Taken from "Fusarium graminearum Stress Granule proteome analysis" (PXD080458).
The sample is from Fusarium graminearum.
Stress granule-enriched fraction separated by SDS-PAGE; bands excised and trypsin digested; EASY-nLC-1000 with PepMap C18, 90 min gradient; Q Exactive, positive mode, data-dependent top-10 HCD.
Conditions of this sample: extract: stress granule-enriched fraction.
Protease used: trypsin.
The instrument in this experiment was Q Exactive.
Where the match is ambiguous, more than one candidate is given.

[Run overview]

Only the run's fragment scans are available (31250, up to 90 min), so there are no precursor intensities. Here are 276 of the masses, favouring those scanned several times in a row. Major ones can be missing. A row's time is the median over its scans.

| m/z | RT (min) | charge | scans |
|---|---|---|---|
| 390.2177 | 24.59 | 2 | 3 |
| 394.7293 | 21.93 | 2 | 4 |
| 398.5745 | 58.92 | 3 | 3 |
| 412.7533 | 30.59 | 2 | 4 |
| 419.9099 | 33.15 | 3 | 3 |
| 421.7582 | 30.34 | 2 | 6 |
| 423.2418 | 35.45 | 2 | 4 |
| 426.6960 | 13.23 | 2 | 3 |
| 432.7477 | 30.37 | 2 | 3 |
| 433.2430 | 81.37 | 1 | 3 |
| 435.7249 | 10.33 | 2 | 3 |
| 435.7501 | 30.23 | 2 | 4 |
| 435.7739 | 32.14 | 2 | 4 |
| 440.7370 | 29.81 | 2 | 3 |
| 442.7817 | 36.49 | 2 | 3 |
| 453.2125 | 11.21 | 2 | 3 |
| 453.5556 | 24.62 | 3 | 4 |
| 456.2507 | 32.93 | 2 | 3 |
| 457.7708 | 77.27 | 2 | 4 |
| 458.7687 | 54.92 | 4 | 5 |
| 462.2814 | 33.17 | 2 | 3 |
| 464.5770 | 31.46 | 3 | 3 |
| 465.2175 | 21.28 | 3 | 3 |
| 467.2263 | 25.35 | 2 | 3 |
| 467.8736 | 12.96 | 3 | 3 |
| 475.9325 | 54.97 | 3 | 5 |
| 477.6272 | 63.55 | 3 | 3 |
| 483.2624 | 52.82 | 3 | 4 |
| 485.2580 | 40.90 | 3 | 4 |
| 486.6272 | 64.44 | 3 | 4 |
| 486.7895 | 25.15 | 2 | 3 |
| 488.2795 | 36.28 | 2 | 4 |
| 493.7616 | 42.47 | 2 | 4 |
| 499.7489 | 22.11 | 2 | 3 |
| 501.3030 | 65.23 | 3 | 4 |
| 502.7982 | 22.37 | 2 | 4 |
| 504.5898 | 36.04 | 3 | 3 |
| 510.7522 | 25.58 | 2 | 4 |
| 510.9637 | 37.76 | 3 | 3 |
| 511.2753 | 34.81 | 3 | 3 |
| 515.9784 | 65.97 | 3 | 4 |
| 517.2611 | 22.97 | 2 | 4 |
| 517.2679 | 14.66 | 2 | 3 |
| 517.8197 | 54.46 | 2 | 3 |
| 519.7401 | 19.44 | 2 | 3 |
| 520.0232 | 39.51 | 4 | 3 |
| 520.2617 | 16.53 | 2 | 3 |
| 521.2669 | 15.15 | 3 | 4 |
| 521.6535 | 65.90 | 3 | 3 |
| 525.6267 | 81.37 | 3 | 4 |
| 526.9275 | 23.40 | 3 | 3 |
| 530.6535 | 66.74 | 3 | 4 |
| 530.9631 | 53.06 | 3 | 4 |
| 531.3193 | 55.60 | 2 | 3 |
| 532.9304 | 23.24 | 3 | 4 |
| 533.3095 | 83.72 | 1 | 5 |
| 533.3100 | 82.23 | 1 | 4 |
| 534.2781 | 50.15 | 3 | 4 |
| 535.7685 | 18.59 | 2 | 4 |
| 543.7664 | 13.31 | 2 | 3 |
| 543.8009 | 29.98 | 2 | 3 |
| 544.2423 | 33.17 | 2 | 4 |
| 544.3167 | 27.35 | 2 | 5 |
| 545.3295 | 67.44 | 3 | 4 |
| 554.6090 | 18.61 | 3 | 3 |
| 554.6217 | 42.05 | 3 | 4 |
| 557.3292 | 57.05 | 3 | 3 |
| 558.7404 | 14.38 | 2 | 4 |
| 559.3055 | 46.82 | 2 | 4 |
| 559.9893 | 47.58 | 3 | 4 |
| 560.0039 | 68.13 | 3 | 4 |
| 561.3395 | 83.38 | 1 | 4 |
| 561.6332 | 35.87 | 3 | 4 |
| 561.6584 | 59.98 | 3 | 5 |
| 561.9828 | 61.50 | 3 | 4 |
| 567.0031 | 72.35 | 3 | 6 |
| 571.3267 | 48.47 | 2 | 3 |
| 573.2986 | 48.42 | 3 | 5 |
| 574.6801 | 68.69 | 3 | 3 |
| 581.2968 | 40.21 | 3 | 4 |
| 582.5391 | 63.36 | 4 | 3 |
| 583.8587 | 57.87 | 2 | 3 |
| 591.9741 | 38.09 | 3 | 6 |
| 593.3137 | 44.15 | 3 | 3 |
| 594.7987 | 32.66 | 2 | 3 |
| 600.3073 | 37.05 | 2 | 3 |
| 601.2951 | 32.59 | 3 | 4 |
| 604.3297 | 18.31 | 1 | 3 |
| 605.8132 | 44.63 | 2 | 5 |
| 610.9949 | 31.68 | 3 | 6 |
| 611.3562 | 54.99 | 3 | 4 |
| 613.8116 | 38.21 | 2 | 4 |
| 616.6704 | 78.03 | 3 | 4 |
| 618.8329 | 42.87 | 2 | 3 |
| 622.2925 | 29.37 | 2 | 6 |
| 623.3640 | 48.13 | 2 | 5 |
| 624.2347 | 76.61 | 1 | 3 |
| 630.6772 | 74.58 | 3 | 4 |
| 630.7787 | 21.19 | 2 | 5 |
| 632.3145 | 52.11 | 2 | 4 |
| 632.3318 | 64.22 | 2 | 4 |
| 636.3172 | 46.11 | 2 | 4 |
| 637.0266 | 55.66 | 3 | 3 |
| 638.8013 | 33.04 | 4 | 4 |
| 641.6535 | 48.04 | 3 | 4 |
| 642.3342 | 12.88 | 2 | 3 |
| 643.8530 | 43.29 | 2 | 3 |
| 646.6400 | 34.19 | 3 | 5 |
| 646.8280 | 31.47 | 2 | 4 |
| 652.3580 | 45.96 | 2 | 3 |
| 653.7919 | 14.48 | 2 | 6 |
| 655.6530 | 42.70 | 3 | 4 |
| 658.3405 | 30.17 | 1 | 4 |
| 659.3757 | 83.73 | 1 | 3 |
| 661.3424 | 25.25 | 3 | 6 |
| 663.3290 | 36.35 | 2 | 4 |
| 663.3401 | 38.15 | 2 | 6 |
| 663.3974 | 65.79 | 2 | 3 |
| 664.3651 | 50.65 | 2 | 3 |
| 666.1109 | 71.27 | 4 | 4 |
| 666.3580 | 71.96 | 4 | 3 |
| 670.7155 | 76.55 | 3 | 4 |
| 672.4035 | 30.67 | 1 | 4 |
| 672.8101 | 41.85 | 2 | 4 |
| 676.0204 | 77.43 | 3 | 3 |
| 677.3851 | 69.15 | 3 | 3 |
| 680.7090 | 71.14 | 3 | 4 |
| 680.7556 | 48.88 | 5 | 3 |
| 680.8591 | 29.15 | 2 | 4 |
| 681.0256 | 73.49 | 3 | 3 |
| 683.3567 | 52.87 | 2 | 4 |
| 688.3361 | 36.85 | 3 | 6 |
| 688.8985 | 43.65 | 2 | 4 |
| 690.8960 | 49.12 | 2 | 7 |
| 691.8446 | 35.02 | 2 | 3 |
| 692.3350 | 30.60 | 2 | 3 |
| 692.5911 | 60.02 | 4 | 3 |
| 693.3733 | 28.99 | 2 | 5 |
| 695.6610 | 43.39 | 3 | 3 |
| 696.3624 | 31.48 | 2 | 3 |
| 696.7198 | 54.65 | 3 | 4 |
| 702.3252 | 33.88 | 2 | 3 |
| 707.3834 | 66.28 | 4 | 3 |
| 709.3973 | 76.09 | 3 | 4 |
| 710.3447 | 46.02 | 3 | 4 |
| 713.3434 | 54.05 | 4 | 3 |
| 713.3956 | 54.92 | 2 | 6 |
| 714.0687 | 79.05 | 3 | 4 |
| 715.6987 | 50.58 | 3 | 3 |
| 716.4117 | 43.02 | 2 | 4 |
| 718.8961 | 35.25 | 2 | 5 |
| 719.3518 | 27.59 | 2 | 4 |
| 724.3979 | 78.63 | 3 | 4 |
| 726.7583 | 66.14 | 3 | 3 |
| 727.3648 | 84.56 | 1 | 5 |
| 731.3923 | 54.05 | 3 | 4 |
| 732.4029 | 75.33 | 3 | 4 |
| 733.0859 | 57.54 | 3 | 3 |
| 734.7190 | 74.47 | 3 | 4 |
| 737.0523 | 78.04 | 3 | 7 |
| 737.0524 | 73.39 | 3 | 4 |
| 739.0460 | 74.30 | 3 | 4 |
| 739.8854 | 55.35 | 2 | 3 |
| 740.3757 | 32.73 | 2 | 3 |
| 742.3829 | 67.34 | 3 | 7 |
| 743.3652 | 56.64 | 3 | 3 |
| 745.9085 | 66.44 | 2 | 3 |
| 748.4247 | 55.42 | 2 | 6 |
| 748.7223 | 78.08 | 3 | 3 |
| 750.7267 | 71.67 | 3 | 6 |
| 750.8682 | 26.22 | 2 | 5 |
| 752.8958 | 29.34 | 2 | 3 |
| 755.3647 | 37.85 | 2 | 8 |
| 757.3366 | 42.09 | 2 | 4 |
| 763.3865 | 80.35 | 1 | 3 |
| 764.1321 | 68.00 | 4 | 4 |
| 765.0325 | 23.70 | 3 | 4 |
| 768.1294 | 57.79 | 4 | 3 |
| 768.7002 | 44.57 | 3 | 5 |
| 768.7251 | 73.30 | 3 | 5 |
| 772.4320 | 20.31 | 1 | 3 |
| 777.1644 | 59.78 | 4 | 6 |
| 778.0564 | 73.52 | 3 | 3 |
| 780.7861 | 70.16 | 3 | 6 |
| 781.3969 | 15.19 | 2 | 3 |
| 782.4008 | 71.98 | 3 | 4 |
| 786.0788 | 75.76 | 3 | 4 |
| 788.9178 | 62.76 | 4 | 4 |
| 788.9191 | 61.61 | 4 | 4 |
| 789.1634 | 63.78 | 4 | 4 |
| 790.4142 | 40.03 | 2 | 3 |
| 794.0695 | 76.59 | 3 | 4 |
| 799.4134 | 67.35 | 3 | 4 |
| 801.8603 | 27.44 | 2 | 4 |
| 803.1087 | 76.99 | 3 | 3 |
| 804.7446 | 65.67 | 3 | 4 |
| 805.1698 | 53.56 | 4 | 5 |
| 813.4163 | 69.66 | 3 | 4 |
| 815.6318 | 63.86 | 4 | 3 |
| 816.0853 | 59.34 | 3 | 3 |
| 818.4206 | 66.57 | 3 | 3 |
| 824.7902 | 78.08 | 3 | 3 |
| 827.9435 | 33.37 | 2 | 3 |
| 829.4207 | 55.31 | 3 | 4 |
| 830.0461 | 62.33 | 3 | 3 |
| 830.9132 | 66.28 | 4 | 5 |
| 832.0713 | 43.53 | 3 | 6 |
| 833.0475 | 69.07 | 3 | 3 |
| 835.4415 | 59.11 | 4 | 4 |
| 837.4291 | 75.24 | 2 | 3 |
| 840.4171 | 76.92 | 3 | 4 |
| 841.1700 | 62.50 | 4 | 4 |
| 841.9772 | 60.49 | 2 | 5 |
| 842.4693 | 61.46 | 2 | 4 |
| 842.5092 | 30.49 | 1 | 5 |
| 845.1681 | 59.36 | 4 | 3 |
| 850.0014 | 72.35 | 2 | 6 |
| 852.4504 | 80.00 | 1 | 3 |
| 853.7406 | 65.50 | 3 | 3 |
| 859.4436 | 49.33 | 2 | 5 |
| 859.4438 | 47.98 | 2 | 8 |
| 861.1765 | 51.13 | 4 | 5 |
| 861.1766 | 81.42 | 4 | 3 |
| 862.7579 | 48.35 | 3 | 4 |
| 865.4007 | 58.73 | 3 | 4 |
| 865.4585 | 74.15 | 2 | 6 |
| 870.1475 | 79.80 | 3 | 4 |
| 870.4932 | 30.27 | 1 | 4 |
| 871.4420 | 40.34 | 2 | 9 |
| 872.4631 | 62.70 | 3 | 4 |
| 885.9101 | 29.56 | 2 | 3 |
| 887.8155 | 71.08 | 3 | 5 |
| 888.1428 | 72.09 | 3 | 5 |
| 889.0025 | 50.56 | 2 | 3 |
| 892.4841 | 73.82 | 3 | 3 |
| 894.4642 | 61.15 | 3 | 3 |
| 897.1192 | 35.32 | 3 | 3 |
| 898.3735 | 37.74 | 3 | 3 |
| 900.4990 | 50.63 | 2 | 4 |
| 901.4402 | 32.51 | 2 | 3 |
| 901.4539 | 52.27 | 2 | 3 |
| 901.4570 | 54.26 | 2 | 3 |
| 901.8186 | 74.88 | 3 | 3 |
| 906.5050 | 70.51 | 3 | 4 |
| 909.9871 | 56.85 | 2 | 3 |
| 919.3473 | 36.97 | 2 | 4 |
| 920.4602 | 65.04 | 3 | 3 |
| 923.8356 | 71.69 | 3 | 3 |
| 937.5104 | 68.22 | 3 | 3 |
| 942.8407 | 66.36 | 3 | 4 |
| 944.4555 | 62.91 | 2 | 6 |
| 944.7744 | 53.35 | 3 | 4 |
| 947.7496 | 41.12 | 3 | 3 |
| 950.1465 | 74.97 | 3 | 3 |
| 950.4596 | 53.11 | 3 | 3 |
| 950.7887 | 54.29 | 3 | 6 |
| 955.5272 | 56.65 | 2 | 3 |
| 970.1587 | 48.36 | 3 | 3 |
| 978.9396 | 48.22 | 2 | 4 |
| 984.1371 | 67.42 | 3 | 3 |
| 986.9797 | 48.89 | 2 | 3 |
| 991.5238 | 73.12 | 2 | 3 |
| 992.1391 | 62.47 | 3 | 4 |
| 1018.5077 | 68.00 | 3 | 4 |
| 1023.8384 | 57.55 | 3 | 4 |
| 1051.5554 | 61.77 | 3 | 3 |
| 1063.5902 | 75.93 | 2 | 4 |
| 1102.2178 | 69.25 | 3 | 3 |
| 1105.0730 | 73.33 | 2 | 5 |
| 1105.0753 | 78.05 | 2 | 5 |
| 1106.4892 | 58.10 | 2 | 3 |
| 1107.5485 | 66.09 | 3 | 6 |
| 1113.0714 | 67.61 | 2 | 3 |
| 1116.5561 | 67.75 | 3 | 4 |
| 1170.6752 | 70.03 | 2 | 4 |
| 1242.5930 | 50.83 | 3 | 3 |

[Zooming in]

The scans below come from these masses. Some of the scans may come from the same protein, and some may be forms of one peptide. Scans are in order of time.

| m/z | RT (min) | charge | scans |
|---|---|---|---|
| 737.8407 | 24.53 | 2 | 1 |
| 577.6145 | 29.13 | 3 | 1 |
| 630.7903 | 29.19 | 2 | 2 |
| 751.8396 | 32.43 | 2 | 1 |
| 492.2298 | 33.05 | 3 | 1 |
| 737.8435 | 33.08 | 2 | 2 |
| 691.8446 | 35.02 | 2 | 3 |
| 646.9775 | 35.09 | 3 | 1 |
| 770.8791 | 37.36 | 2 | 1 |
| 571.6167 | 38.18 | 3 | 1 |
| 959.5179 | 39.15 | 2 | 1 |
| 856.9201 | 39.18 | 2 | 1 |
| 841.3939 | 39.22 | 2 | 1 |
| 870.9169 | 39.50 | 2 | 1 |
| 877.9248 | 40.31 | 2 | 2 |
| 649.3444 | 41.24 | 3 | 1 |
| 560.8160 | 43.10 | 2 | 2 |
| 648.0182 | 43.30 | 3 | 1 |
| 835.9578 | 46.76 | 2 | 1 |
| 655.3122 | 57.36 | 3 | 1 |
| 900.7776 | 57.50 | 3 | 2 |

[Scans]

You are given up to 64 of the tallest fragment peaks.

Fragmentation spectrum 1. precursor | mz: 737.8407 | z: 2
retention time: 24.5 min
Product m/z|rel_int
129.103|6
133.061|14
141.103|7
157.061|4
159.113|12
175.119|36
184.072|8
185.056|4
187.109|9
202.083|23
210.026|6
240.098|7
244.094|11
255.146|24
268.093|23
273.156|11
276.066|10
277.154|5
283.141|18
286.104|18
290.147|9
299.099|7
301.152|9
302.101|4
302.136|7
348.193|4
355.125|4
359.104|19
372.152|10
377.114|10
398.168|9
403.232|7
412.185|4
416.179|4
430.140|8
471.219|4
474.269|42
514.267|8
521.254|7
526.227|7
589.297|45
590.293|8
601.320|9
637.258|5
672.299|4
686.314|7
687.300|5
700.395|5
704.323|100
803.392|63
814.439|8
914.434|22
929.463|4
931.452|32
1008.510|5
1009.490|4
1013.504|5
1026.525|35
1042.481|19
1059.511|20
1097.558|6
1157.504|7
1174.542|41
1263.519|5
Top candidate: GGSVDQQVDDALDR
Confidence: 99%
Source protein: Transaldolase (FG08723.1, A0A098DDY0, Gibberella zeae)
Assigned peaks:
  704.323 y6
  803.392 y7
  589.297 y5
  474.269 y4
  1174.542 y10
  175.119 y1
  931.452 y8
  202.083 b3
  914.434 y8-NH3
  1059.511 y9
  1042.481 y9-NH3
  283.141 b4-H2O
  159.113 internal SV-CO
  273.156 a4
  244.094 internal DQ
  372.152 internal DQQ
  398.168 b5-H2O
  301.152 b4
  290.147 y2
  187.109 internal SV
  184.072 b3-H2O
  302.136 internal SVD
  686.314 y6-H2O
  403.232 y3
  1157.504 y10-NH3
  521.254 y9-H2O++
  526.227 b6-H2O
  687.300 y6-NH3
  302.101 internal DDA
  416.179 b5
  471.219 internal VDQQ
  672.299 b7

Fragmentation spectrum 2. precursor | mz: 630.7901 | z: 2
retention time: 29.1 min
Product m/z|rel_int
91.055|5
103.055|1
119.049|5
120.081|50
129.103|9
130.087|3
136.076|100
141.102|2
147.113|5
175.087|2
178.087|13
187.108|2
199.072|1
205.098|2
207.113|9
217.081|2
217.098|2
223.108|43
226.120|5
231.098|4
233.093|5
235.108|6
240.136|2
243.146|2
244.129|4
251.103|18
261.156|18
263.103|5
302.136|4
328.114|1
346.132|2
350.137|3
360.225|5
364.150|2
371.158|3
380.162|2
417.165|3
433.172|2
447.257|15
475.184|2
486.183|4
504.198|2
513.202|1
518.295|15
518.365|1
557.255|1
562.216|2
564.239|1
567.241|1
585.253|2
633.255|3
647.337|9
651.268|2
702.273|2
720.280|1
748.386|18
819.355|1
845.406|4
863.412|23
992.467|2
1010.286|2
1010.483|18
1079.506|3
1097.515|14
Top candidate: YSFDTEASVNK
Confidence: 99%
Source protein: Transaldolase (FG08723.1, A0A098DDY0, Gibberella zeae)
Assigned peaks:
  136.076 imm. Y
  120.081 imm. F
  223.108 a2
  863.412 y8
  261.156 y2
  251.103 b2
  1010.483 y9
  748.386 y7
  518.295 y5
  447.257 y4
  1097.515 y10
  129.103 y1-H2O
  207.113 internal SF-CO
  647.337 y6
  235.108 internal SF
  263.103 internal FD
  233.093 b2-H2O
  360.225 y3
  147.113 y1
  845.406 y8-H2O
  231.098 internal TE
  302.136 internal TEA
  244.129 y2-NH3
  350.137 internal SFD
  130.087 y1-NH3
  1079.506 y10-H2O
  417.165 internal DTEA
  380.162 b3-H2O
  217.098 internal SF-H2O
  364.150 internal FDT
  243.146 y2-H2O
  217.081 internal DT
  992.467 y9-H2O
  187.108 internal SV
  513.202 b4
  199.072 internal DT-H2O

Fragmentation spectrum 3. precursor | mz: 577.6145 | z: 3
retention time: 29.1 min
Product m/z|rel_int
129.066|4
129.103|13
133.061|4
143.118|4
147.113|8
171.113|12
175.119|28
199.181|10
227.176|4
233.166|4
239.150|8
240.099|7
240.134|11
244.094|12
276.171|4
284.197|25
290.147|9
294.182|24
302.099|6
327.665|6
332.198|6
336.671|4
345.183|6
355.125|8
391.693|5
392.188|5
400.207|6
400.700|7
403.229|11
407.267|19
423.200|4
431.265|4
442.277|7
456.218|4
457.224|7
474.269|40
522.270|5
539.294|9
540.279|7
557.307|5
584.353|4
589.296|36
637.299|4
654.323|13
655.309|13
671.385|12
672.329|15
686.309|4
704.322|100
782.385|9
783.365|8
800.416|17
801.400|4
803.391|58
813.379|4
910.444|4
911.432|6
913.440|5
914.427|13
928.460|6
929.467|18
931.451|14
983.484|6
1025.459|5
Against scan 1, the neutral mass is about 256.15 Da heavier. Recurring here: that scan's y1, y2, y3, y4, y5, y6, y7 and y8. Shifted by that mass: that scan's b4 to 557.307 (b6 here), b5 to 672.329 (b7 here), b7 to 928.460 (b9 here).
Top candidate: QKGGSVDQQVDDALDR
Confidence: 99%
Source protein: Transaldolase (FG08723.1, A0A098DDY0, Gibberella zeae)
Assigned peaks:
  704.322 y6
  803.391 y7
  474.269 y4
  589.296 y5
  175.119 y1
  672.329 b7
  931.451 y8
  655.309 b7-NH3
  654.323 b7-H2O
  914.427 y8-NH3
  244.094 internal DQ
  240.134 b2-NH3
  403.229 y3
  539.294 b6-H2O
  290.147 y2
  782.385 b8-H2O
  783.365 b8-NH3
  239.150 b2-H2O
  540.279 b6-NH3
  457.224 y8-H2O++
  400.700 b8++
  327.665 b7-H2O++
  911.432 b9-NH3
  302.099 internal DDA
  928.460 b9
  391.693 b8-H2O++
  392.188 b8-NH3++
  913.440 y8-H2O
  557.307 b6
  456.218 b9-NH3++
  336.671 b7++
  686.309 y6-H2O
  910.444 b9-H2O
Probably mixed in: LLEESAAPAVR (2+, m/z 578.32): b2 227.176, y4 442.277, y6 584.353, y7 671.385, y9 929.467

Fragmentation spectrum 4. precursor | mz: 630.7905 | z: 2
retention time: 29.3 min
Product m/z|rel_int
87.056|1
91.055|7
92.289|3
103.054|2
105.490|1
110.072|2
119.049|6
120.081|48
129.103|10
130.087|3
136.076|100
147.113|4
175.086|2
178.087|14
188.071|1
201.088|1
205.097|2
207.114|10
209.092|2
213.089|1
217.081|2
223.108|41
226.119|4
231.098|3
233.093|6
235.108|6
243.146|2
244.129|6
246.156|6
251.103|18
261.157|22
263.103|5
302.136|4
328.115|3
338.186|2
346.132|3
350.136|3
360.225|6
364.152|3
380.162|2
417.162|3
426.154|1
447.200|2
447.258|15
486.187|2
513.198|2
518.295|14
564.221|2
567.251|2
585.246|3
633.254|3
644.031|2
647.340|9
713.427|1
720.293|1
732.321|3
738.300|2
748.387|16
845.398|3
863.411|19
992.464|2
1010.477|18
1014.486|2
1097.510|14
Same precursor as scan 2 and at about the same time. Shared peaks include scan 2's y3, y4, y5, y6, y7, y8, y9 and y10.
Top candidate: YSFDTEASVNK
Confidence: 99%
Source protein: Transaldolase (FG08723.1, A0A098DDY0, Gibberella zeae)
Assigned peaks:
  136.076 imm. Y
  120.081 imm. F
  223.108 a2
  261.157 y2
  863.411 y8
  1010.477 y9
  251.103 b2
  748.387 y7
  447.258 y4
  1097.510 y10
  518.295 y5
  207.114 internal SF-CO
  129.103 y1-H2O
  647.340 y6
  235.108 internal SF
  233.093 b2-H2O
  360.225 y3
  244.129 y2-NH3
  263.103 internal FD
  302.136 internal TEA
  147.113 y1
  417.162 internal DTEA
  845.398 y8-H2O
  231.098 internal TE
  350.136 internal SFD
  130.087 y1-NH3
  364.152 internal FDT
  380.162 b3-H2O
  243.146 y2-H2O
  992.464 y9-H2O
  217.081 internal DT
  513.198 b4
  213.089 internal TE-H2O
  201.088 internal EA
  87.056 imm. N

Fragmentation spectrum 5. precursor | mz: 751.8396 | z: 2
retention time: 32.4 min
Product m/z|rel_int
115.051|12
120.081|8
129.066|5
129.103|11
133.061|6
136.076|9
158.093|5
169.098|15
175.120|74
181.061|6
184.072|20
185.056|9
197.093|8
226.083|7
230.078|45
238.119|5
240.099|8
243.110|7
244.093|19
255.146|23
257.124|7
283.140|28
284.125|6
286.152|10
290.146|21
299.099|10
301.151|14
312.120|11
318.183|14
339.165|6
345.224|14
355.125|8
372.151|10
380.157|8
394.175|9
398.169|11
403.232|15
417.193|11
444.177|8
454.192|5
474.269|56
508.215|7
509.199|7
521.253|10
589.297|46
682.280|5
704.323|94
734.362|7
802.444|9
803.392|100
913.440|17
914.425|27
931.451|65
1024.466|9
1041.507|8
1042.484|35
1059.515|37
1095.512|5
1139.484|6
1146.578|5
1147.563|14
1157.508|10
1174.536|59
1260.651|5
Against scan 1, the neutral mass is about 28.00 Da heavier. The peaks in common include that scan's y3, y4, y5, y6, y7, y8, y9 and y10. Moved by the same mass: scan 1's b3 to 230.078, b5 to 444.177.
Top candidate: GGS(fo)VDQQVDDALDR
Confidence: 80%
Source protein: Transaldolase (FG08723.1, A0A098DDY0, Gibberella zeae), if the peptide is right
Assigned peaks:
  803.392 y7
  704.323 y6
  175.120 y1
  931.451 y8
  1174.536 y10
  474.269 y4
  589.297 y5
  230.078 b3
  1059.515 y9
  1042.484 y9-NH3
  914.425 y8-NH3
  290.146 y2
  244.093 internal DQ
  913.440 y8-H2O
  403.232 y3
  115.051 b2
  1157.508 y10-NH3
  521.253 y9-H2O++
  372.151 internal DQQ
  1041.507 y9-H2O
  444.177 b5
  257.124 internal QQ
  682.280 b7-H2O
  158.093 y1-NH3

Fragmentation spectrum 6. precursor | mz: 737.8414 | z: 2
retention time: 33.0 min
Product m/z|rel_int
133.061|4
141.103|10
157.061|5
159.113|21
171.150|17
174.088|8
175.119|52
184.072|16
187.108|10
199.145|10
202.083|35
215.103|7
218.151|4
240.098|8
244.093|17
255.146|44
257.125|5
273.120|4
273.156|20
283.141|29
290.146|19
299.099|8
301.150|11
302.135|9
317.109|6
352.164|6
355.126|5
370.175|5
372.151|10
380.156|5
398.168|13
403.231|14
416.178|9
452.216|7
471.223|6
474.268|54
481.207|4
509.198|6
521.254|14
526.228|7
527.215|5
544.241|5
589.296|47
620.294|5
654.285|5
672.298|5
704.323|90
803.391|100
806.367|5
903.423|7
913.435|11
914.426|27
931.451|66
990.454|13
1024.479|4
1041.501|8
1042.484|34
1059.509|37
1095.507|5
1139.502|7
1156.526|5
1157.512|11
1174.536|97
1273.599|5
The same precursor as scan 1, but 8 min later. Shared peaks include that scan's y3, y4, y5, y6, y7, y8, y9 and y10.
Top candidate: GGSVDQQVDDALDR
Confidence: 99%
Source protein: Transaldolase (FG08723.1, A0A098DDY0, Gibberella zeae)
Assigned peaks:
  803.391 y7
  1174.536 y10
  704.323 y6
  931.451 y8
  474.268 y4
  175.119 y1
  589.296 y5
  1059.509 y9
  202.083 b3
  1042.484 y9-NH3
  283.141 b4-H2O
  914.426 y8-NH3
  159.113 internal SV-CO
  273.156 a4
  290.146 y2
  244.093 internal DQ
  184.072 b3-H2O
  403.231 y3
  521.254 y9-H2O++
  398.168 b5-H2O
  301.150 b4
  1157.512 y10-NH3
  913.435 y8-H2O
  372.151 internal DQQ
  187.108 internal SV
  416.178 b5
  302.135 internal SVD
  1041.501 y9-H2O
  174.088 a3
  526.228 b6-H2O
  215.103 internal VD
  471.223 internal VDQQ
  257.125 internal QQ
  654.285 b7-H2O
  1156.526 y10-H2O
  544.241 b6
  527.215 b6-NH3
  672.298 b7
  1273.599 y11
  273.120 y2-NH3

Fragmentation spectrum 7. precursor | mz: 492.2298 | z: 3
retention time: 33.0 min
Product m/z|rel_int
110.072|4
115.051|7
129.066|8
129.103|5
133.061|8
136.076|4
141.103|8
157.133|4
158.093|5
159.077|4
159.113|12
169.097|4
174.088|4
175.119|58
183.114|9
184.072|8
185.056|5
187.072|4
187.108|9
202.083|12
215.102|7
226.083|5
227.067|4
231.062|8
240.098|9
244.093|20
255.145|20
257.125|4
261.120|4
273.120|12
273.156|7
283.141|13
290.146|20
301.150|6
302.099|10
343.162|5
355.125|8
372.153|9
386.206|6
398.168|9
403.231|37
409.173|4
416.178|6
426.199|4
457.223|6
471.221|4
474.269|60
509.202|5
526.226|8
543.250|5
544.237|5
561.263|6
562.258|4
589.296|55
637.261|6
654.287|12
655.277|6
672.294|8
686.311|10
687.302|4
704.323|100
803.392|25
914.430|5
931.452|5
The same neutral mass as scan 6, in a different charge state and at about the same time. Recurring here: that scan's y1, y2, y3, y4, y5, y6, y7 and y8.
Top candidate: GGSVDQQVDDALDR
Confidence: 99%
Source protein: Transaldolase (FG08723.1, A0A098DDY0, Gibberella zeae)
Assigned peaks:
  704.323 y6
  474.269 y4
  175.119 y1
  589.296 y5
  403.231 y3
  803.392 y7
  290.146 y2
  244.093 internal DQ
  283.141 b4-H2O
  202.083 b3
  273.120 y2-NH3
  159.113 internal SV-CO
  654.287 b7-H2O
  302.099 internal DDA
  686.311 y6-H2O
  398.168 b5-H2O
  372.153 internal DQQ
  187.108 internal SV
  526.226 b6-H2O
  184.072 b3-H2O
  672.294 b7
  231.062 internal DD
  115.051 b2
  215.102 internal VD
  273.156 a4
  457.223 y8-H2O++
  301.150 b4
  416.178 b5
  655.277 b7-NH3
  386.206 y3-NH3
  544.237 b6
  158.093 y1-NH3
  931.452 y8
  914.430 y8-NH3
  343.162 internal VDQ
  159.077 internal DA-CO
  687.302 y6-NH3
  174.088 a3
  471.221 internal VDQQ
  257.125 internal QQ
  169.097 internal SV-H2O
  187.072 internal DA

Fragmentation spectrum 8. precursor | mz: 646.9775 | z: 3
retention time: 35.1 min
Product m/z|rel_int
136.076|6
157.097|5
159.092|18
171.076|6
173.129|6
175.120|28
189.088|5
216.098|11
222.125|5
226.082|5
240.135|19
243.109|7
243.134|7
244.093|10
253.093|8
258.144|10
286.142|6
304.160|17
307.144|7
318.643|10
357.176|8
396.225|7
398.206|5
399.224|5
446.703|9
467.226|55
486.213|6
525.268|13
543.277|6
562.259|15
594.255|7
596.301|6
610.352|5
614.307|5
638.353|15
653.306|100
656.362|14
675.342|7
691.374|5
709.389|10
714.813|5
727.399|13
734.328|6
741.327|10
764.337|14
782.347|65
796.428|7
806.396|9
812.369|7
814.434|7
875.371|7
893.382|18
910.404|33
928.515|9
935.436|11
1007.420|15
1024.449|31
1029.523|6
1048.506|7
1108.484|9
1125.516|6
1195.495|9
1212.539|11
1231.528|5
Top candidate: EKGVELASTNQEWYER
Confidence: 99%
Source protein: Uncharacterized protein (FUG_LOCUS251783, A0A679NV90, Gibberella zeae)
Assigned peaks:
  653.306 y4
  782.347 y5
  467.226 y3
  910.404 y6
  1024.449 y7
  175.120 y1
  240.135 b2-H2O
  159.092 imm. W
  893.382 y6-NH3
  304.160 y2
  1007.420 y7-NH3
  638.353 b6-H2O
  656.362 b6
  764.337 y5-H2O
  525.268 b5-H2O
  727.399 b7
  1212.539 y9
  216.098 internal TN
  318.643 y4-NH3++
  258.144 b2
  709.389 b7-H2O
  446.703 y6-H2O++
  1195.495 y9-NH3
  396.225 b4-H2O
  243.109 internal NQ
  243.134 internal EL
  814.434 b8
  796.428 b8-H2O
  286.142 internal GVE
  543.277 b5
  136.076 imm. Y
  171.076 internal ST-H2O
  1029.523 b10
  157.097 internal GV
  189.088 internal ST
  399.224 internal GVEL

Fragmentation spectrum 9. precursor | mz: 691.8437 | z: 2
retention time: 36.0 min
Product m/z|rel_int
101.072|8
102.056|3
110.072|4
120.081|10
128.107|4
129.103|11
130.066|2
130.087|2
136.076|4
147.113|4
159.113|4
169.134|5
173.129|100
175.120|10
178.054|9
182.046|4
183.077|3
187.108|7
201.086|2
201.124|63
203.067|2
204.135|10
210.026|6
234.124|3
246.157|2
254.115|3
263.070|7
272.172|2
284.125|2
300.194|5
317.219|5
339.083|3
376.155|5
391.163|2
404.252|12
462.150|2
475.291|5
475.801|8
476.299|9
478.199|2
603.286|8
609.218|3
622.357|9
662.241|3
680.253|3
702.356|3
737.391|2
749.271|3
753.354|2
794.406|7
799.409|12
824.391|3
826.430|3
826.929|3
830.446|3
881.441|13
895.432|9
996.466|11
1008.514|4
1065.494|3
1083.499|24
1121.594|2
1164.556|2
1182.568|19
Top candidate: TVVSDSGDFASIGK
Confidence: 99%
Source protein: Transaldolase (FG08723.1, A0A098DDY0, Gibberella zeae)
Assigned peaks:
  173.129 a2
  201.124 b2
  1083.499 y11
  1182.568 y12
  881.441 y9
  404.252 y4
  996.466 y10
  129.103 y1-H2O
  120.081 imm. F
  204.135 y2
  622.357 y6
  187.108 y2-NH3
  794.406 y8
  475.291 y5
  317.219 y3
  300.194 b3
  147.113 y1
  1065.494 y11-H2O
  130.087 y1-NH3
  203.067 internal SD
  1164.556 y12-H2O
  737.391 y7
  391.163 internal GDFA

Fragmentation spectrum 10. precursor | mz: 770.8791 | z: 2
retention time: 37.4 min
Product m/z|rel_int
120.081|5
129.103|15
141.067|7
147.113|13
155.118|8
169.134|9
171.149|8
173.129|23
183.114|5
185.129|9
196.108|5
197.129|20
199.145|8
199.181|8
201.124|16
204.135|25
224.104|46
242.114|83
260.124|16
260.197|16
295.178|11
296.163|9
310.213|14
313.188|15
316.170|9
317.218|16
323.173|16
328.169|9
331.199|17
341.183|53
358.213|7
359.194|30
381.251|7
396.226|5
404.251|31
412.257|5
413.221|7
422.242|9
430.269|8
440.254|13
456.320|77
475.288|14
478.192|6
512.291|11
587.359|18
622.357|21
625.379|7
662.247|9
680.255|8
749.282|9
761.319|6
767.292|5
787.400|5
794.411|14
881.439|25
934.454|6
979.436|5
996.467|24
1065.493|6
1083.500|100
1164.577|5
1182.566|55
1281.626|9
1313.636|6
Against scan 9, the neutral mass is about 158.07 Da heavier. Recurring here: that scan's y4, y5, y6, y8, y9, y10, y11 and y12. Moved by the same mass: scan 9's b2 to 359.194 (b4 here).
Top candidate: GTTVVSDSGDFASIGK
Confidence: 99%
Source protein: Transaldolase (FG08723.1, A0A098DDY0, Gibberella zeae)
Assigned peaks:
  1083.500 y11
  242.114 b3-H2O
  1182.566 y12
  341.183 b4-H2O
  404.251 y4
  359.194 b4
  204.135 y2
  881.439 y9
  996.467 y10
  173.129 internal TV-CO
  622.357 y6
  331.199 a4
  317.218 y3
  260.124 b3
  201.124 internal TV
  129.103 y1-H2O
  794.411 y8
  475.288 y5
  440.254 b5-H2O
  147.113 y1
  1281.626 y13
  171.149 internal VV-CO
  199.145 internal VV
  141.067 b2-H2O
  1065.493 y11-H2O
  183.114 internal TV-H2O
  120.081 imm. F
  979.436 y10-NH3

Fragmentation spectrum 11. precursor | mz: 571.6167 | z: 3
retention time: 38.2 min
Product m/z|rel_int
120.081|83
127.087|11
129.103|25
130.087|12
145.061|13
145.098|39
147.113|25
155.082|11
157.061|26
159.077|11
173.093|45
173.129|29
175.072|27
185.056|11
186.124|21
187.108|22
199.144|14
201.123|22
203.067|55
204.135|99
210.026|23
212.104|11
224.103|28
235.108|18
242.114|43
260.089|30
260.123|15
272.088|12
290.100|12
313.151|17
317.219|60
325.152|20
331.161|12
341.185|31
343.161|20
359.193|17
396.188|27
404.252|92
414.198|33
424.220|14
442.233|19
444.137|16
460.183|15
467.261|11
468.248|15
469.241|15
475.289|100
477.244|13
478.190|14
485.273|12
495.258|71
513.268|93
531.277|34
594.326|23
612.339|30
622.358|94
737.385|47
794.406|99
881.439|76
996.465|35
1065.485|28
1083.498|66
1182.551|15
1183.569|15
Against scan 10, this peptide measures about 172.08 Da heavier. Shared peaks include scan 10's y3, y4, y5, y6, y8, y9, y10 and y11. Shifted by that mass: scan 10's b4 to 531.277 (b6 here).
Top candidate: ATGTTVVSDSGDFASIGK
Confidence: 99%
Source protein: Transaldolase (FG08723.1, A0A098DDY0, Gibberella zeae)
Assigned peaks:
  475.289 y5
  204.135 y2
  794.406 y8
  622.358 y6
  513.268 b6-H2O
  404.252 y4
  120.081 imm. F
  881.439 y9
  1083.498 y11
  317.219 y3
  203.067 internal SD
  737.385 y7
  173.093 b2
  242.114 internal TGT-H2O
  145.098 a2
  996.465 y10
  531.277 b6
  414.198 b5-H2O
  612.339 b7-H2O
  260.089 internal DSG
  173.129 internal TV-CO
  1065.485 y11-H2O
  175.072 internal SD-CO
  129.103 y1-H2O
  147.113 y1
  187.108 y2-NH3
  201.123 internal TV
  186.124 y2-H2O
  313.151 b4-H2O
  359.193 internal GTTV
  260.123 internal TGT
  199.144 internal VV
  145.061 internal SG
  331.161 b4
  130.087 y1-NH3
  290.100 internal SDS
  272.088 internal SDS-H2O
  185.056 internal SD-H2O
  159.077 internal TG
  155.082 b2-H2O
  212.104 b3-H2O

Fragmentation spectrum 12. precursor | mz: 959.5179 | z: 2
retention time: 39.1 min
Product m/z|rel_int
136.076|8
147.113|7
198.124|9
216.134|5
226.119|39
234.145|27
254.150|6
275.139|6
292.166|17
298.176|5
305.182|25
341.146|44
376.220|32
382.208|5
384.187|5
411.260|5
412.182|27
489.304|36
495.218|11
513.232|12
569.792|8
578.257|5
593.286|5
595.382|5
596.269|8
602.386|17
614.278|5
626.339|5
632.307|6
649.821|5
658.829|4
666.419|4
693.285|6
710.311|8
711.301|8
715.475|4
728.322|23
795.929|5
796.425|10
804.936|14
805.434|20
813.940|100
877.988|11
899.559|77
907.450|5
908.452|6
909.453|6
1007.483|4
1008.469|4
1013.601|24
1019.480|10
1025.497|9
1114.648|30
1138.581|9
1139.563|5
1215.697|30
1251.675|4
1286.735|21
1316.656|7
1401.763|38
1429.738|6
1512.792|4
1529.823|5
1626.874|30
Top candidate: YKPQDATTNPSLILAASK
Confidence: 99%
Source protein: Transaldolase (FG08723.1, A0A098DDY0, Gibberella zeae)
Assigned peaks:
  813.940 y16++
  899.559 y9
  341.146 internal PQD
  226.119 internal PQ
  1401.763 y14
  489.304 y5
  376.220 y4
  1626.874 y16
  1215.697 y12
  1114.648 y11
  412.182 internal PQDA
  234.145 y2
  305.182 y3
  1013.601 y10
  1286.735 y13
  805.434 y16-NH3++
  602.386 y6
  292.166 b2
  804.936 y16-H2O++
  513.232 internal PQDAT
  877.988 y17++
  1019.480 b9
  198.124 internal PQ-CO
  136.076 imm. Y
  147.113 y1
  1316.656 b12
  275.139 b2-NH3
  1429.738 b13
  632.307 b5
  1529.823 y15
  595.382 internal PSLILA
  614.278 internal PQDATT
  411.260 internal PSLI
  593.286 b11-H2O++
  216.134 y2-H2O
  298.176 internal PSL
  649.821 b12-H2O++
  715.475 y7
  658.829 b12++
  1512.792 y15-NH3

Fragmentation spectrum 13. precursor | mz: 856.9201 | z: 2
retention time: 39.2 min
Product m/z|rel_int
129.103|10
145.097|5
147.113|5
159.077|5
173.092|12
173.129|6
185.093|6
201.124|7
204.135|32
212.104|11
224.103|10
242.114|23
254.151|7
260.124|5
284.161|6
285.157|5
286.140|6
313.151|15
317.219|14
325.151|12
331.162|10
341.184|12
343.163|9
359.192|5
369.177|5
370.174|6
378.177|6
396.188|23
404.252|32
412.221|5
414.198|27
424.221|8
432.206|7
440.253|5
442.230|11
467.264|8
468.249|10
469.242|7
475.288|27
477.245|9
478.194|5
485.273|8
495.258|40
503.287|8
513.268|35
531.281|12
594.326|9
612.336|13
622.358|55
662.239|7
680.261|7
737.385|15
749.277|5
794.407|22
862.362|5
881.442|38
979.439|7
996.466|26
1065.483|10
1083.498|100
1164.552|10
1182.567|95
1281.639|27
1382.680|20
Same neutral mass as scan 11, at another charge. The peaks in common include that scan's y4, y5, y6, y7, y8, y9, y10 and y11.
Top candidate: ATGTTVVSDSGDFASIGK
Confidence: 99%
Source protein: Transaldolase (FG08723.1, A0A098DDY0, Gibberella zeae)
Assigned peaks:
  1083.498 y11
  1182.567 y12
  622.358 y6
  881.442 y9
  513.268 b6-H2O
  204.135 y2
  404.252 y4
  414.198 b5-H2O
  1281.639 y13
  475.288 y5
  996.466 y10
  242.114 internal TGT-H2O
  794.407 y8
  1382.680 y14
  737.385 y7
  313.151 b4-H2O
  317.219 y3
  612.336 b7-H2O
  173.092 b2
  531.281 b6
  212.104 b3-H2O
  129.103 y1-H2O
  331.162 b4
  1164.552 y12-H2O
  1065.483 y11-H2O
  503.287 a6
  201.124 internal TV
  979.439 y10-NH3
  432.206 b5
  173.129 internal TV-CO
  145.097 a2
  260.124 internal TGT
  147.113 y1
  159.077 internal TG
  359.192 internal GTTV

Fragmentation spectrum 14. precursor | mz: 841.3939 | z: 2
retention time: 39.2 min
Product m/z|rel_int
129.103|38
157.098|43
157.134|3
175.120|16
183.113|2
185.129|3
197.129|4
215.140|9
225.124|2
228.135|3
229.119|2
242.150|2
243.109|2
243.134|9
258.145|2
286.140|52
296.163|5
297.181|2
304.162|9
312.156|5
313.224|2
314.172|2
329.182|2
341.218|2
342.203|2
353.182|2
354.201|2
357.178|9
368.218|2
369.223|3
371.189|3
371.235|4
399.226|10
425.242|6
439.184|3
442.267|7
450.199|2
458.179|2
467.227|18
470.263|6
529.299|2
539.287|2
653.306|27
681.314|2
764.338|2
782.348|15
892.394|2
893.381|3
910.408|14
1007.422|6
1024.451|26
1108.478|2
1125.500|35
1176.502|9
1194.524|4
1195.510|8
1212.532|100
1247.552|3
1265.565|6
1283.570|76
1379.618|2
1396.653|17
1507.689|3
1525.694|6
Compared with scan 8, the neutral mass is about 257.14 Da lighter. Shared peaks include that scan's y1, y2, y3, y4, y5, y6, y7 and y9. Moved by the same mass: scan 8's b5 to 286.140 (b3 here), b6 to 399.226 (b4 here), b7 to 470.263 (b5 here).
Top candidate: GVELASTNQEWYER
Confidence: 99%
Source protein: Uncharacterized protein (FUG_LOCUS251783, A0A679NV90, Gibberella zeae)
Assigned peaks:
  1212.532 y9
  1283.570 y10
  286.140 b3
  157.098 b2
  129.103 a2
  1125.500 y8
  653.306 y4
  1024.451 y7
  467.227 y3
  1396.653 y11
  175.120 y1
  782.348 y5
  910.408 y6
  399.226 b4
  304.162 y2
  215.140 internal EL-CO
  243.134 internal EL
  1195.510 y9-NH3
  442.267 a5
  1525.694 y12
  1265.565 y10-H2O
  1007.422 y7-NH3
  470.263 b5
  296.163 internal ELA-H2O
  1194.524 y9-H2O
  893.381 y6-NH3
  185.129 internal LA
  157.134 internal LA-CO
  1108.478 y8-NH3
  225.124 internal EL-H2O
  229.119 internal VE
  314.172 internal ELA
  450.199 y3-NH3
  243.109 internal NQ
  764.338 y5-H2O
  342.203 internal VEL
  892.394 y6-H2O
  258.145 a3
  539.287 b6-H2O
  1379.618 y11-NH3

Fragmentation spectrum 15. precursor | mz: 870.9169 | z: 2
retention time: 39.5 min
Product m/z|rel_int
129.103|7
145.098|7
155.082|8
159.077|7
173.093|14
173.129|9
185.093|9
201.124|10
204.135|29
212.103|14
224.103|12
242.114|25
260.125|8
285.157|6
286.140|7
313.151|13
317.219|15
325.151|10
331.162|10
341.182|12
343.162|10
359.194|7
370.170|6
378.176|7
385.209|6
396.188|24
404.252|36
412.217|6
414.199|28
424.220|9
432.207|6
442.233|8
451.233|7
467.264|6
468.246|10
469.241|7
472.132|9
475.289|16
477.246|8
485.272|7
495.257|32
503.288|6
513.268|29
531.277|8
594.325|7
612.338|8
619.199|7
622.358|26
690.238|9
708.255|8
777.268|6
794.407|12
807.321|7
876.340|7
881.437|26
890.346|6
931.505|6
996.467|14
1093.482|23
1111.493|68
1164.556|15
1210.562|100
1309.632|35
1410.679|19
Relative to scan 11, this peptide measures about 27.99 Da heavier. Shared peaks include scan 11's y2, y3, y4, y5, y6, y8, y9 and y10. Moved by the same mass: that scan's y11 to 1111.493.
Top candidate: ATGTTVVS(fo)DSGDFASIGK
Confidence: 90%
Source protein: Transaldolase (FG08723.1, A0A098DDY0, Gibberella zeae)
Assigned peaks:
  1210.562 y12
  1111.493 y11
  404.252 y4
  1309.632 y13
  513.268 b6-H2O
  204.135 y2
  414.199 b5-H2O
  622.358 y6
  881.437 y9
  242.114 internal TGT-H2O
  1093.482 y11-H2O
  1410.679 y14
  475.289 y5
  317.219 y3
  212.103 b3-H2O
  996.467 y10
  173.093 b2
  313.151 b4-H2O
  794.407 y8
  331.162 b4
  201.124 internal TV
  173.129 internal TV-CO
  531.277 b6
  612.338 b7-H2O
  260.125 internal TGT
  155.082 b2-H2O
  129.103 y1-H2O
  145.098 a2
  159.077 internal TG
  359.194 internal GTTV
  432.207 b5
  503.288 a6

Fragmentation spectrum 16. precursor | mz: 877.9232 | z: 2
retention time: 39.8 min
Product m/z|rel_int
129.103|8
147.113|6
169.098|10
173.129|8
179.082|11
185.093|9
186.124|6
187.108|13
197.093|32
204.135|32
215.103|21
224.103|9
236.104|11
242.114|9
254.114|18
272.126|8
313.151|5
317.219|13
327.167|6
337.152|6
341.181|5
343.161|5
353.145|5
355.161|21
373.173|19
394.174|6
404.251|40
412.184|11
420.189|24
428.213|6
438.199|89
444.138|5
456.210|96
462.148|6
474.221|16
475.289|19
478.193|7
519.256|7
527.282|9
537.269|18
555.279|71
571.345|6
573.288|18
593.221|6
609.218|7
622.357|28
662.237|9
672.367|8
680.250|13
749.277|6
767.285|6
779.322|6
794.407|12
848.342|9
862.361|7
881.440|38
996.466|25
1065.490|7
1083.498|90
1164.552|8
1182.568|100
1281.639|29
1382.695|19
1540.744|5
Relative to scan 11, this peptide measures about 42.00 Da heavier. Shared peaks include scan 11's y3, y4, y5, y6, y8, y9, y10 and y11. Shifted by that mass: scan 11's b2 to 215.103, b4 to 373.173, b6 to 573.288.
Top candidate: (ac)-ATGTTVVSDSGDFASIGK
Confidence: 85%
Source protein: Transaldolase (FG08723.1, A0A098DDY0, Gibberella zeae)
Assigned peaks:
  1182.568 y12
  456.210 b5-H2O
  1083.498 y11
  555.279 b6-H2O
  404.251 y4
  881.440 y9
  197.093 b2-H2O
  204.135 y2
  1281.639 y13
  622.357 y6
  996.466 y10
  215.103 b2
  355.161 b4-H2O
  475.289 y5
  1382.695 y14
  373.173 b4
  254.114 b3-H2O
  573.288 b6
  474.221 b5
  187.108 a2
  317.219 y3
  794.407 y8
  129.103 y1-H2O
  272.126 b3
  1164.552 y12-H2O
  1065.490 y11-H2O
  147.113 y1
  186.124 y2-H2O
  1540.744 y16

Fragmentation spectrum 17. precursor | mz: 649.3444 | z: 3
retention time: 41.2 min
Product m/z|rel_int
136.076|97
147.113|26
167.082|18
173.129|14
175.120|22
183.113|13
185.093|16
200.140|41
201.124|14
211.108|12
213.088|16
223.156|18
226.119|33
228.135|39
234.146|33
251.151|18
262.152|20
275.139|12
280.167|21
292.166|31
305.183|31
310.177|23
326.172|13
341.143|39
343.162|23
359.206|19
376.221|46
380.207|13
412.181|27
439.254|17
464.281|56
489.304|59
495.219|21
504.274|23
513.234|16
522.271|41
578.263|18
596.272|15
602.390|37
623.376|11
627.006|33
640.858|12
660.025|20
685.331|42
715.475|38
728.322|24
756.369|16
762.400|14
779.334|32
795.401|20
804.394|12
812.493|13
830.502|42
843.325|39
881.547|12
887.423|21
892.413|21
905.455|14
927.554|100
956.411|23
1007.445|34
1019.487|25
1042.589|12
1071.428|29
Compared with scan 12, this peptide measures about 27.99 Da heavier. Shared peaks include that scan's b9, y1, y2, y3, y4, y5, y6 and y7. Shifted by that mass: scan 12's y9 to 927.554.
Top candidate: YKPQDATTNPS(fo)LILAASK
Confidence: 90%
Source protein: Transaldolase (FG08723.1, A0A098DDY0, Gibberella zeae)
Assigned peaks:
  927.554 y9
  136.076 imm. Y
  489.304 y5
  464.281 y9++
  376.221 y4
  685.331 b6-H2O
  830.502 y8
  715.475 y7
  602.390 y6
  234.146 y2
  226.119 internal PQ
  305.183 y3
  292.166 b2
  412.181 internal PQDA
  147.113 y1
  1019.487 b9
  887.423 b8-H2O
  439.254 internal PS(fo)LI
  213.088 internal PS(fo)
  513.234 internal PQDAT
  185.093 internal PS(fo)-CO
  812.493 y8-H2O
  326.172 internal PS(fo)L
  804.394 b7
  275.139 b2-NH3
  623.376 internal PS(fo)LILA

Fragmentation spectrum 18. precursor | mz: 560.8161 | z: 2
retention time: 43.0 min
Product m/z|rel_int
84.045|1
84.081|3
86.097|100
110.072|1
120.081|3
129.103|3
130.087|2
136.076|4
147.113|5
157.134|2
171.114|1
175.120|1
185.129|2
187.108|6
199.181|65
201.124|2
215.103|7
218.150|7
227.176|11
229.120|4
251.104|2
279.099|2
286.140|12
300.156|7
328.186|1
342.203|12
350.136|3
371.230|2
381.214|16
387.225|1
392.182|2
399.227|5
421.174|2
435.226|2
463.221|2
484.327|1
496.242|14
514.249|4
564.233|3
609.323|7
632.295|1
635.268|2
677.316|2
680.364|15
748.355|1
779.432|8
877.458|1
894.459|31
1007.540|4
Top candidate: LIDVAIDYAK
Confidence: 99%
Source protein: Transaldolase (FG08723.1, A0A098DDY0, Gibberella zeae)
Assigned peaks:
  86.097 imm. L/I
  199.181 a2
  894.459 y8
  381.214 y3
  680.364 y6
  496.242 y4
  286.140 internal DVA
  342.203 b3
  227.176 b2
  779.432 y7
  300.156 internal AID
  218.150 y2
  609.323 y5
  215.103 internal DV
  187.108 internal DV-CO
  399.227 internal IDVA
  147.113 y1
  136.076 imm. Y
  1007.540 y9
  229.120 internal ID
  84.081 imm. K-NH3
  129.103 y1-H2O
  350.136 internal DYA
  463.221 internal AIDY
  279.099 internal DY
  185.129 internal AI
  251.104 internal DY-CO
  157.134 internal AI-CO
  392.182 internal IDY
  130.087 y1-NH3
  201.124 y2-NH3
  328.186 internal IDV
  171.114 internal VA

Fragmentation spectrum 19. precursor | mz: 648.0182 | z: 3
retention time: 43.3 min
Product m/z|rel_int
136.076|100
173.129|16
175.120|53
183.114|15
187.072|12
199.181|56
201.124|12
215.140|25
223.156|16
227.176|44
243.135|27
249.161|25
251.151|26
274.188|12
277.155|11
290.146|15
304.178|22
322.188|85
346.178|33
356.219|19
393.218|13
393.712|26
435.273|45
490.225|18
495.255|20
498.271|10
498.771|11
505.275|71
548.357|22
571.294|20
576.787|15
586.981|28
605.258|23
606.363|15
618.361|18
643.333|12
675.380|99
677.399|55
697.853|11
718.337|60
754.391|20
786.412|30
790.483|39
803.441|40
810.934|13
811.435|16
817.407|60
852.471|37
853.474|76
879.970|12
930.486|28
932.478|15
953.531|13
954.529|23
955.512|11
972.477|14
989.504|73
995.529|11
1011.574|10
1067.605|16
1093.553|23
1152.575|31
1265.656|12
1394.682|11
Top candidate: ALHLIELYGEQGISKDR
Confidence: 99%
Source protein: Transaldolase (FG08723.1, A0A098DDY0, Gibberella zeae)
Assigned peaks:
  136.076 imm. Y
  675.380 y6
  322.188 b3
  989.504 y9
  505.275 y4
  199.181 internal LI-CO
  677.399 b6
  175.120 y1
  435.273 b4
  227.176 internal LI
  803.441 y7
  790.483 b7
  1152.575 y10
  786.412 y7-NH3
  243.135 internal IE
  251.151 internal LH
  393.712 y7-NH3++
  215.140 internal IE-CO
  249.161 internal LY-CO
  548.357 b5
  304.178 b3-H2O
  754.391 y13++
  495.255 y9++
  356.219 internal LIE
  618.361 y5
  811.435 y14++ M+1
  173.129 internal IS-CO
  223.156 internal LH-CO
  290.146 y2
  932.478 y8
  576.787 y10++
  183.114 internal IS-H2O
  972.477 y9-NH3
  393.218 y7-H2O++
  810.934 y14++
  187.072 internal GE
  201.124 internal IS
  1265.656 y11
  277.155 internal LY
  697.853 y12++
  1394.682 y12

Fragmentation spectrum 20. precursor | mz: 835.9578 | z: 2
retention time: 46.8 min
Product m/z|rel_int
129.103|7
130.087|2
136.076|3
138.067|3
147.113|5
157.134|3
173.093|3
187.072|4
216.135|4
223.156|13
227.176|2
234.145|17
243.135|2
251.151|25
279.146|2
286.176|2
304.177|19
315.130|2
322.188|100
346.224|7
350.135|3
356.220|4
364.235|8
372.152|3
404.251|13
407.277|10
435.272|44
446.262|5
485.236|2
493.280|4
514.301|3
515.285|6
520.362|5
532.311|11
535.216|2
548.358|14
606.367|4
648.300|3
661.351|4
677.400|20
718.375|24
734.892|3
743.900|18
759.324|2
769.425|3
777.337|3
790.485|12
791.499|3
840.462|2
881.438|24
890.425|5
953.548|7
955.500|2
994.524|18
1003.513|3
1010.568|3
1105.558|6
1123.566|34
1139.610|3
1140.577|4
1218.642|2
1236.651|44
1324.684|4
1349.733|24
Against scan 19, the neutral mass is about 271.13 Da lighter. Shared peaks include that scan's b3, b4, b5, b6 and b7. Shifted by that mass: that scan's y4 to 234.145 (y2 here), y6 to 404.251 (y4 here), y7 to 532.311 (y5 here), y8 to 661.351 (y6 here), y9 to 718.375 (y7 here).
Top candidate: ALHLIELYGEQGISK
Confidence: 99%
Source protein: Transaldolase (FG08723.1, A0A098DDY0, Gibberella zeae)
Assigned peaks:
  322.188 b3
  1236.651 y11
  435.272 b4
  1123.566 y10
  251.151 internal LH
  1349.733 y12
  881.438 y8
  718.375 y7
  677.400 b6
  304.177 b3-H2O
  994.524 y9
  743.900 y13++
  234.145 y2
  548.358 b5
  404.251 y4
  223.156 internal LH-CO
  790.485 b7
  532.311 y5
  407.277 a4
  364.235 internal LHL
  953.548 b8
  129.103 y1-H2O
  515.285 y5-NH3
  1105.558 y10-H2O
  520.362 a5
  147.113 y1
  661.351 y6
  1324.684 b12
  493.280 internal HLIE
  216.135 y2-H2O
  187.072 internal GE
  356.220 internal LIE
  136.076 imm. Y
  1139.610 b10
  157.134 a2
  514.301 y5-H2O
  350.135 internal YGE
  372.152 internal GEQG
  1010.568 b9
  734.892 y13-H2O++
  130.087 y1-NH3
  243.135 internal IE
  315.130 internal GEQ
  227.176 internal LI
  1218.642 y11-H2O

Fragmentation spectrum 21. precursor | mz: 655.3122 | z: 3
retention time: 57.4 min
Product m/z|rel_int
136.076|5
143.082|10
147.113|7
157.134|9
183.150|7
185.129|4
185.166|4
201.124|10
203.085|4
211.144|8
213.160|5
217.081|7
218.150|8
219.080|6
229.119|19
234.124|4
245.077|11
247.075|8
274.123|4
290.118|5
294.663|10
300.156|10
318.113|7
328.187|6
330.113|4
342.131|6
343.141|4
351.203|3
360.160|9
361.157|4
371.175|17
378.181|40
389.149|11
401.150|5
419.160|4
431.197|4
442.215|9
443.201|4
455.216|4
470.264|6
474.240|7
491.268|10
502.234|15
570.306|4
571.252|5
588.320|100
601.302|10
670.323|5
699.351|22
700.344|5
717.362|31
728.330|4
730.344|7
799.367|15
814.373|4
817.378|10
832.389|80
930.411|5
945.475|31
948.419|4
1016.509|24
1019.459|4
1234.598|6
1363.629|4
Top candidate: AAMDLVESMAIDEPLC(cam)AK
Confidence: 99%
Source protein: Uncharacterized protein (FUG_LOCUS251783, A0A679NV90, Gibberella zeae)
Assigned peaks:
  588.320 y5
  832.389 y7
  378.181 y3
  945.475 y8
  717.362 y6
  1016.509 y9
  699.351 y6-H2O
  229.119 internal DL
  371.175 internal PLC(cam)
  502.234 b5
  799.367 b8-H2O
  389.149 b4
  245.077 internal DE
  817.378 b8
  201.124 y2-NH3
  143.082 b2
  294.663 y5++
  491.268 y4
  300.156 internal AID
  601.302 b6
  360.160 internal MDL
  157.134 internal AI-CO
  442.215 internal PLC(cam)A
  247.075 internal MD
  211.144 internal PL
  218.150 y2
  474.240 y4-NH3
  147.113 y1
  318.113 internal AMD
  217.081 internal ES
  730.344 b7
  183.150 internal PL-CO
  219.080 internal SM
  342.131 internal DEP
  328.187 internal DLV
  930.411 b9-H2O
  290.118 internal SMA
  213.160 internal LV
  431.197 internal AMDL
  948.419 b9
  1363.629 y12
  814.373 y7-H2O
  185.166 internal LV-CO
  274.123 b3
  361.157 y3-NH3
  203.085 internal AM
  419.160 internal ESMA
  1019.459 b10
  455.216 internal IDEP
  185.129 internal AI

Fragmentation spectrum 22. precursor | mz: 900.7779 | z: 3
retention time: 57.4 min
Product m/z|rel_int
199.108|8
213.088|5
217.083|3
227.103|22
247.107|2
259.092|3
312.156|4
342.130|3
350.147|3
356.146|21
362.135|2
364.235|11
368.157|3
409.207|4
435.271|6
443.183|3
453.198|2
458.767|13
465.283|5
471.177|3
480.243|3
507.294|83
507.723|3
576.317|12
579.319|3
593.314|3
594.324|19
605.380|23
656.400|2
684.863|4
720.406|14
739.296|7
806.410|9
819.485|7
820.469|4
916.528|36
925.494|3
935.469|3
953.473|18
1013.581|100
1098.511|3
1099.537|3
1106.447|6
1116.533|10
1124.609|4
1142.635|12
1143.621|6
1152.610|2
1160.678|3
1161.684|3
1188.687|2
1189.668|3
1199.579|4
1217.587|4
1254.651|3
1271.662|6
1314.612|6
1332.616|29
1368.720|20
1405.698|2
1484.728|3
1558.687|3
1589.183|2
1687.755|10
Top candidate: LIHTEPDFYTDPEEPPVDAVFLR
Confidence: 99%
Source protein: Uncharacterized protein (FUG_LOCUS251783, A0A679NV90, Gibberella zeae)
Assigned peaks:
  1013.581 y9
  507.294 y9++
  916.528 y8
  1332.616 b11
  605.380 y5
  227.103 internal EP
  356.146 internal PEE
  1368.720 y12
  594.324 b5
  953.473 b8
  720.406 y6
  458.767 y8++
  576.317 b5-H2O
  1142.635 y10
  364.235 b3
  1687.755 b14
  1116.533 b9
  806.410 b7
  199.108 internal EP-CO
  739.296 internal PDFYTD
  1271.662 y11
  435.271 y3
  1314.612 b11-H2O
  465.283 b4
  213.088 internal PD
  684.863 y12++
  1217.587 b10
  409.207 internal PPVD
  1199.579 b10-H2O
  312.156 internal PVD
  1124.609 y10-H2O
  579.319 internal PPVDAV
  471.177 internal DPEE
  342.130 internal EPD
  259.092 internal EE
  368.157 internal HTE
  480.243 internal PPVDA
  217.083 internal TD
  350.147 internal HTE-H2O
  1254.651 y11-NH3
  935.469 b8-H2O
  453.198 internal PEEP

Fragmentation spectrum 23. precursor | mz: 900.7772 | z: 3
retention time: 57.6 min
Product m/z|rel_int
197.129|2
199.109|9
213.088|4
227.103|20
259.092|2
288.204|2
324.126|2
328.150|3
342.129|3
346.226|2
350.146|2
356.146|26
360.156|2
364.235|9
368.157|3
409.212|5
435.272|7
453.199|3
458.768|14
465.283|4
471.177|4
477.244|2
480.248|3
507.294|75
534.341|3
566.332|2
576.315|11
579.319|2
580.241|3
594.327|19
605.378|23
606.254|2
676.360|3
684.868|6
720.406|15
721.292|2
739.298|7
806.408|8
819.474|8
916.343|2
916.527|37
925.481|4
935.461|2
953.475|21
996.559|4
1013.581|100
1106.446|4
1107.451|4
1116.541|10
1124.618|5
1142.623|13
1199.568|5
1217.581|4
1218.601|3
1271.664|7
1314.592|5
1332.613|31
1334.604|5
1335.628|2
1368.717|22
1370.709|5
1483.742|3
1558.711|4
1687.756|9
Same precursor as scan 22 and at about the same time. Shared peaks include scan 22's y8, y8++, y9, y9++, y10, y11, y12 and y12++.
Top candidate: LIHTEPDFYTDPEEPPVDAVFLR
Confidence: 99%
Source protein: Uncharacterized protein (FUG_LOCUS251783, A0A679NV90, Gibberella zeae)
Assigned peaks:
  1013.581 y9
  507.294 y9++
  916.527 y8
  1332.613 b11
  356.146 internal PEE
  605.378 y5
  1368.717 y12
  953.475 b8
  227.103 internal EP
  594.327 b5
  720.406 y6
  458.768 y8++
  1142.623 y10
  576.315 b5-H2O
  1116.541 b9
  199.109 internal EP-CO
  364.235 b3
  1687.756 b14
  819.474 y7
  806.408 b7
  1271.664 y11
  739.298 internal PDFYTD
  435.272 y3
  684.868 y12++
  409.212 internal PPVD
  1199.568 b10-H2O
  1314.592 b11-H2O
  1124.618 y10-H2O
  925.481 a8
  465.283 b4
  213.088 internal PD
  471.177 internal DPEE
  1217.581 b10
  996.559 y9-NH3
  1558.711 b13
  328.150 internal TEP
  453.199 internal PEEP
  342.129 internal EPD
  368.157 internal HTE
  534.341 y4
  1483.742 y13
  480.248 internal PPVDA
  288.204 y2
  197.129 internal PV
  360.156 internal PDF
  579.319 internal PPVDAV
  477.244 b8++
  346.226 b3-H2O
  259.092 internal EE
  350.146 internal HTE-H2O
  935.461 b8-H2O
  566.332 a5

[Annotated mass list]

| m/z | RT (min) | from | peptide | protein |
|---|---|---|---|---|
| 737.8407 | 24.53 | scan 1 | GGSVDQQVDDALDR | Transaldolase (A0A098DDY0) |
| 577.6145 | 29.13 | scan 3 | QKGGSVDQQVDDALDR | Transaldolase (A0A098DDY0) |
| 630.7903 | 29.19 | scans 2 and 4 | YSFDTEASVNK | Transaldolase (A0A098DDY0) |
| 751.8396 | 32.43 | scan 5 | GGS(fo)VDQQVDDALDR (uncertain) | Transaldolase (A0A098DDY0), if the peptide is right |
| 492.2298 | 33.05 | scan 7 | GGSVDQQVDDALDR | Transaldolase (A0A098DDY0) |
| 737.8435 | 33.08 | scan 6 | GGSVDQQVDDALDR | Transaldolase (A0A098DDY0) |
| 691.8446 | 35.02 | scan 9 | TVVSDSGDFASIGK | Transaldolase (A0A098DDY0) |
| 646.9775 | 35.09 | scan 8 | EKGVELASTNQEWYER | Uncharacterized protein (A0A679NV90) |
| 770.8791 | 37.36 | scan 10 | GTTVVSDSGDFASIGK | Transaldolase (A0A098DDY0) |
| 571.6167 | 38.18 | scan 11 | ATGTTVVSDSGDFASIGK | Transaldolase (A0A098DDY0) |
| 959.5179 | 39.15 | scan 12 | YKPQDATTNPSLILAASK | Transaldolase (A0A098DDY0) |
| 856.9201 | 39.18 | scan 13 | ATGTTVVSDSGDFASIGK | Transaldolase (A0A098DDY0) |
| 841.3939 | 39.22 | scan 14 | GVELASTNQEWYER | Uncharacterized protein (A0A679NV90) |
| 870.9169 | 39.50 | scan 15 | ATGTTVVS(fo)DSGDFASIGK | Transaldolase (A0A098DDY0) |
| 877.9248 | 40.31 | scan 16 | (ac)-ATGTTVVSDSGDFASIGK | Transaldolase (A0A098DDY0) |
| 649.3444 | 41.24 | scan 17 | YKPQDATTNPS(fo)LILAASK | Transaldolase (A0A098DDY0) |
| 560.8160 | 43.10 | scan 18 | LIDVAIDYAK | Transaldolase (A0A098DDY0) |
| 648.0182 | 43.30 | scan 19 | ALHLIELYGEQGISKDR | Transaldolase (A0A098DDY0) |
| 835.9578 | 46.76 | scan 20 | ALHLIELYGEQGISK | Transaldolase (A0A098DDY0) |
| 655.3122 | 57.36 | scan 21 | AAMDLVESMAIDEPLC(cam)AK | Uncharacterized protein (A0A679NV90) |
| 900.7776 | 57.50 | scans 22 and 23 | LIHTEPDFYTDPEEPPVDAVFLR | Uncharacterized protein (A0A679NV90) |

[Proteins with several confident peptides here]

- Scans 1, 2, 3, 4, 6, 7, 9, 10, 11, 12, 13, 15, 16, 17, 18, 19 and 20: 10 peptides of Transaldolase (FG08723.1, A0A098DDY0, Gibberella zeae). These scans cover residues 80-115, 122-147 and 172-199 of its 393 residues. Scan 5 may belong here too.
- Scans 8, 14, 21, 22 and 23: 4 peptides of Uncharacterized protein (FUG_LOCUS251783, A0A679NV90, Gibberella zeae). These scans cover residues 150-167, 185-200 and 205-227 of its 231 residues.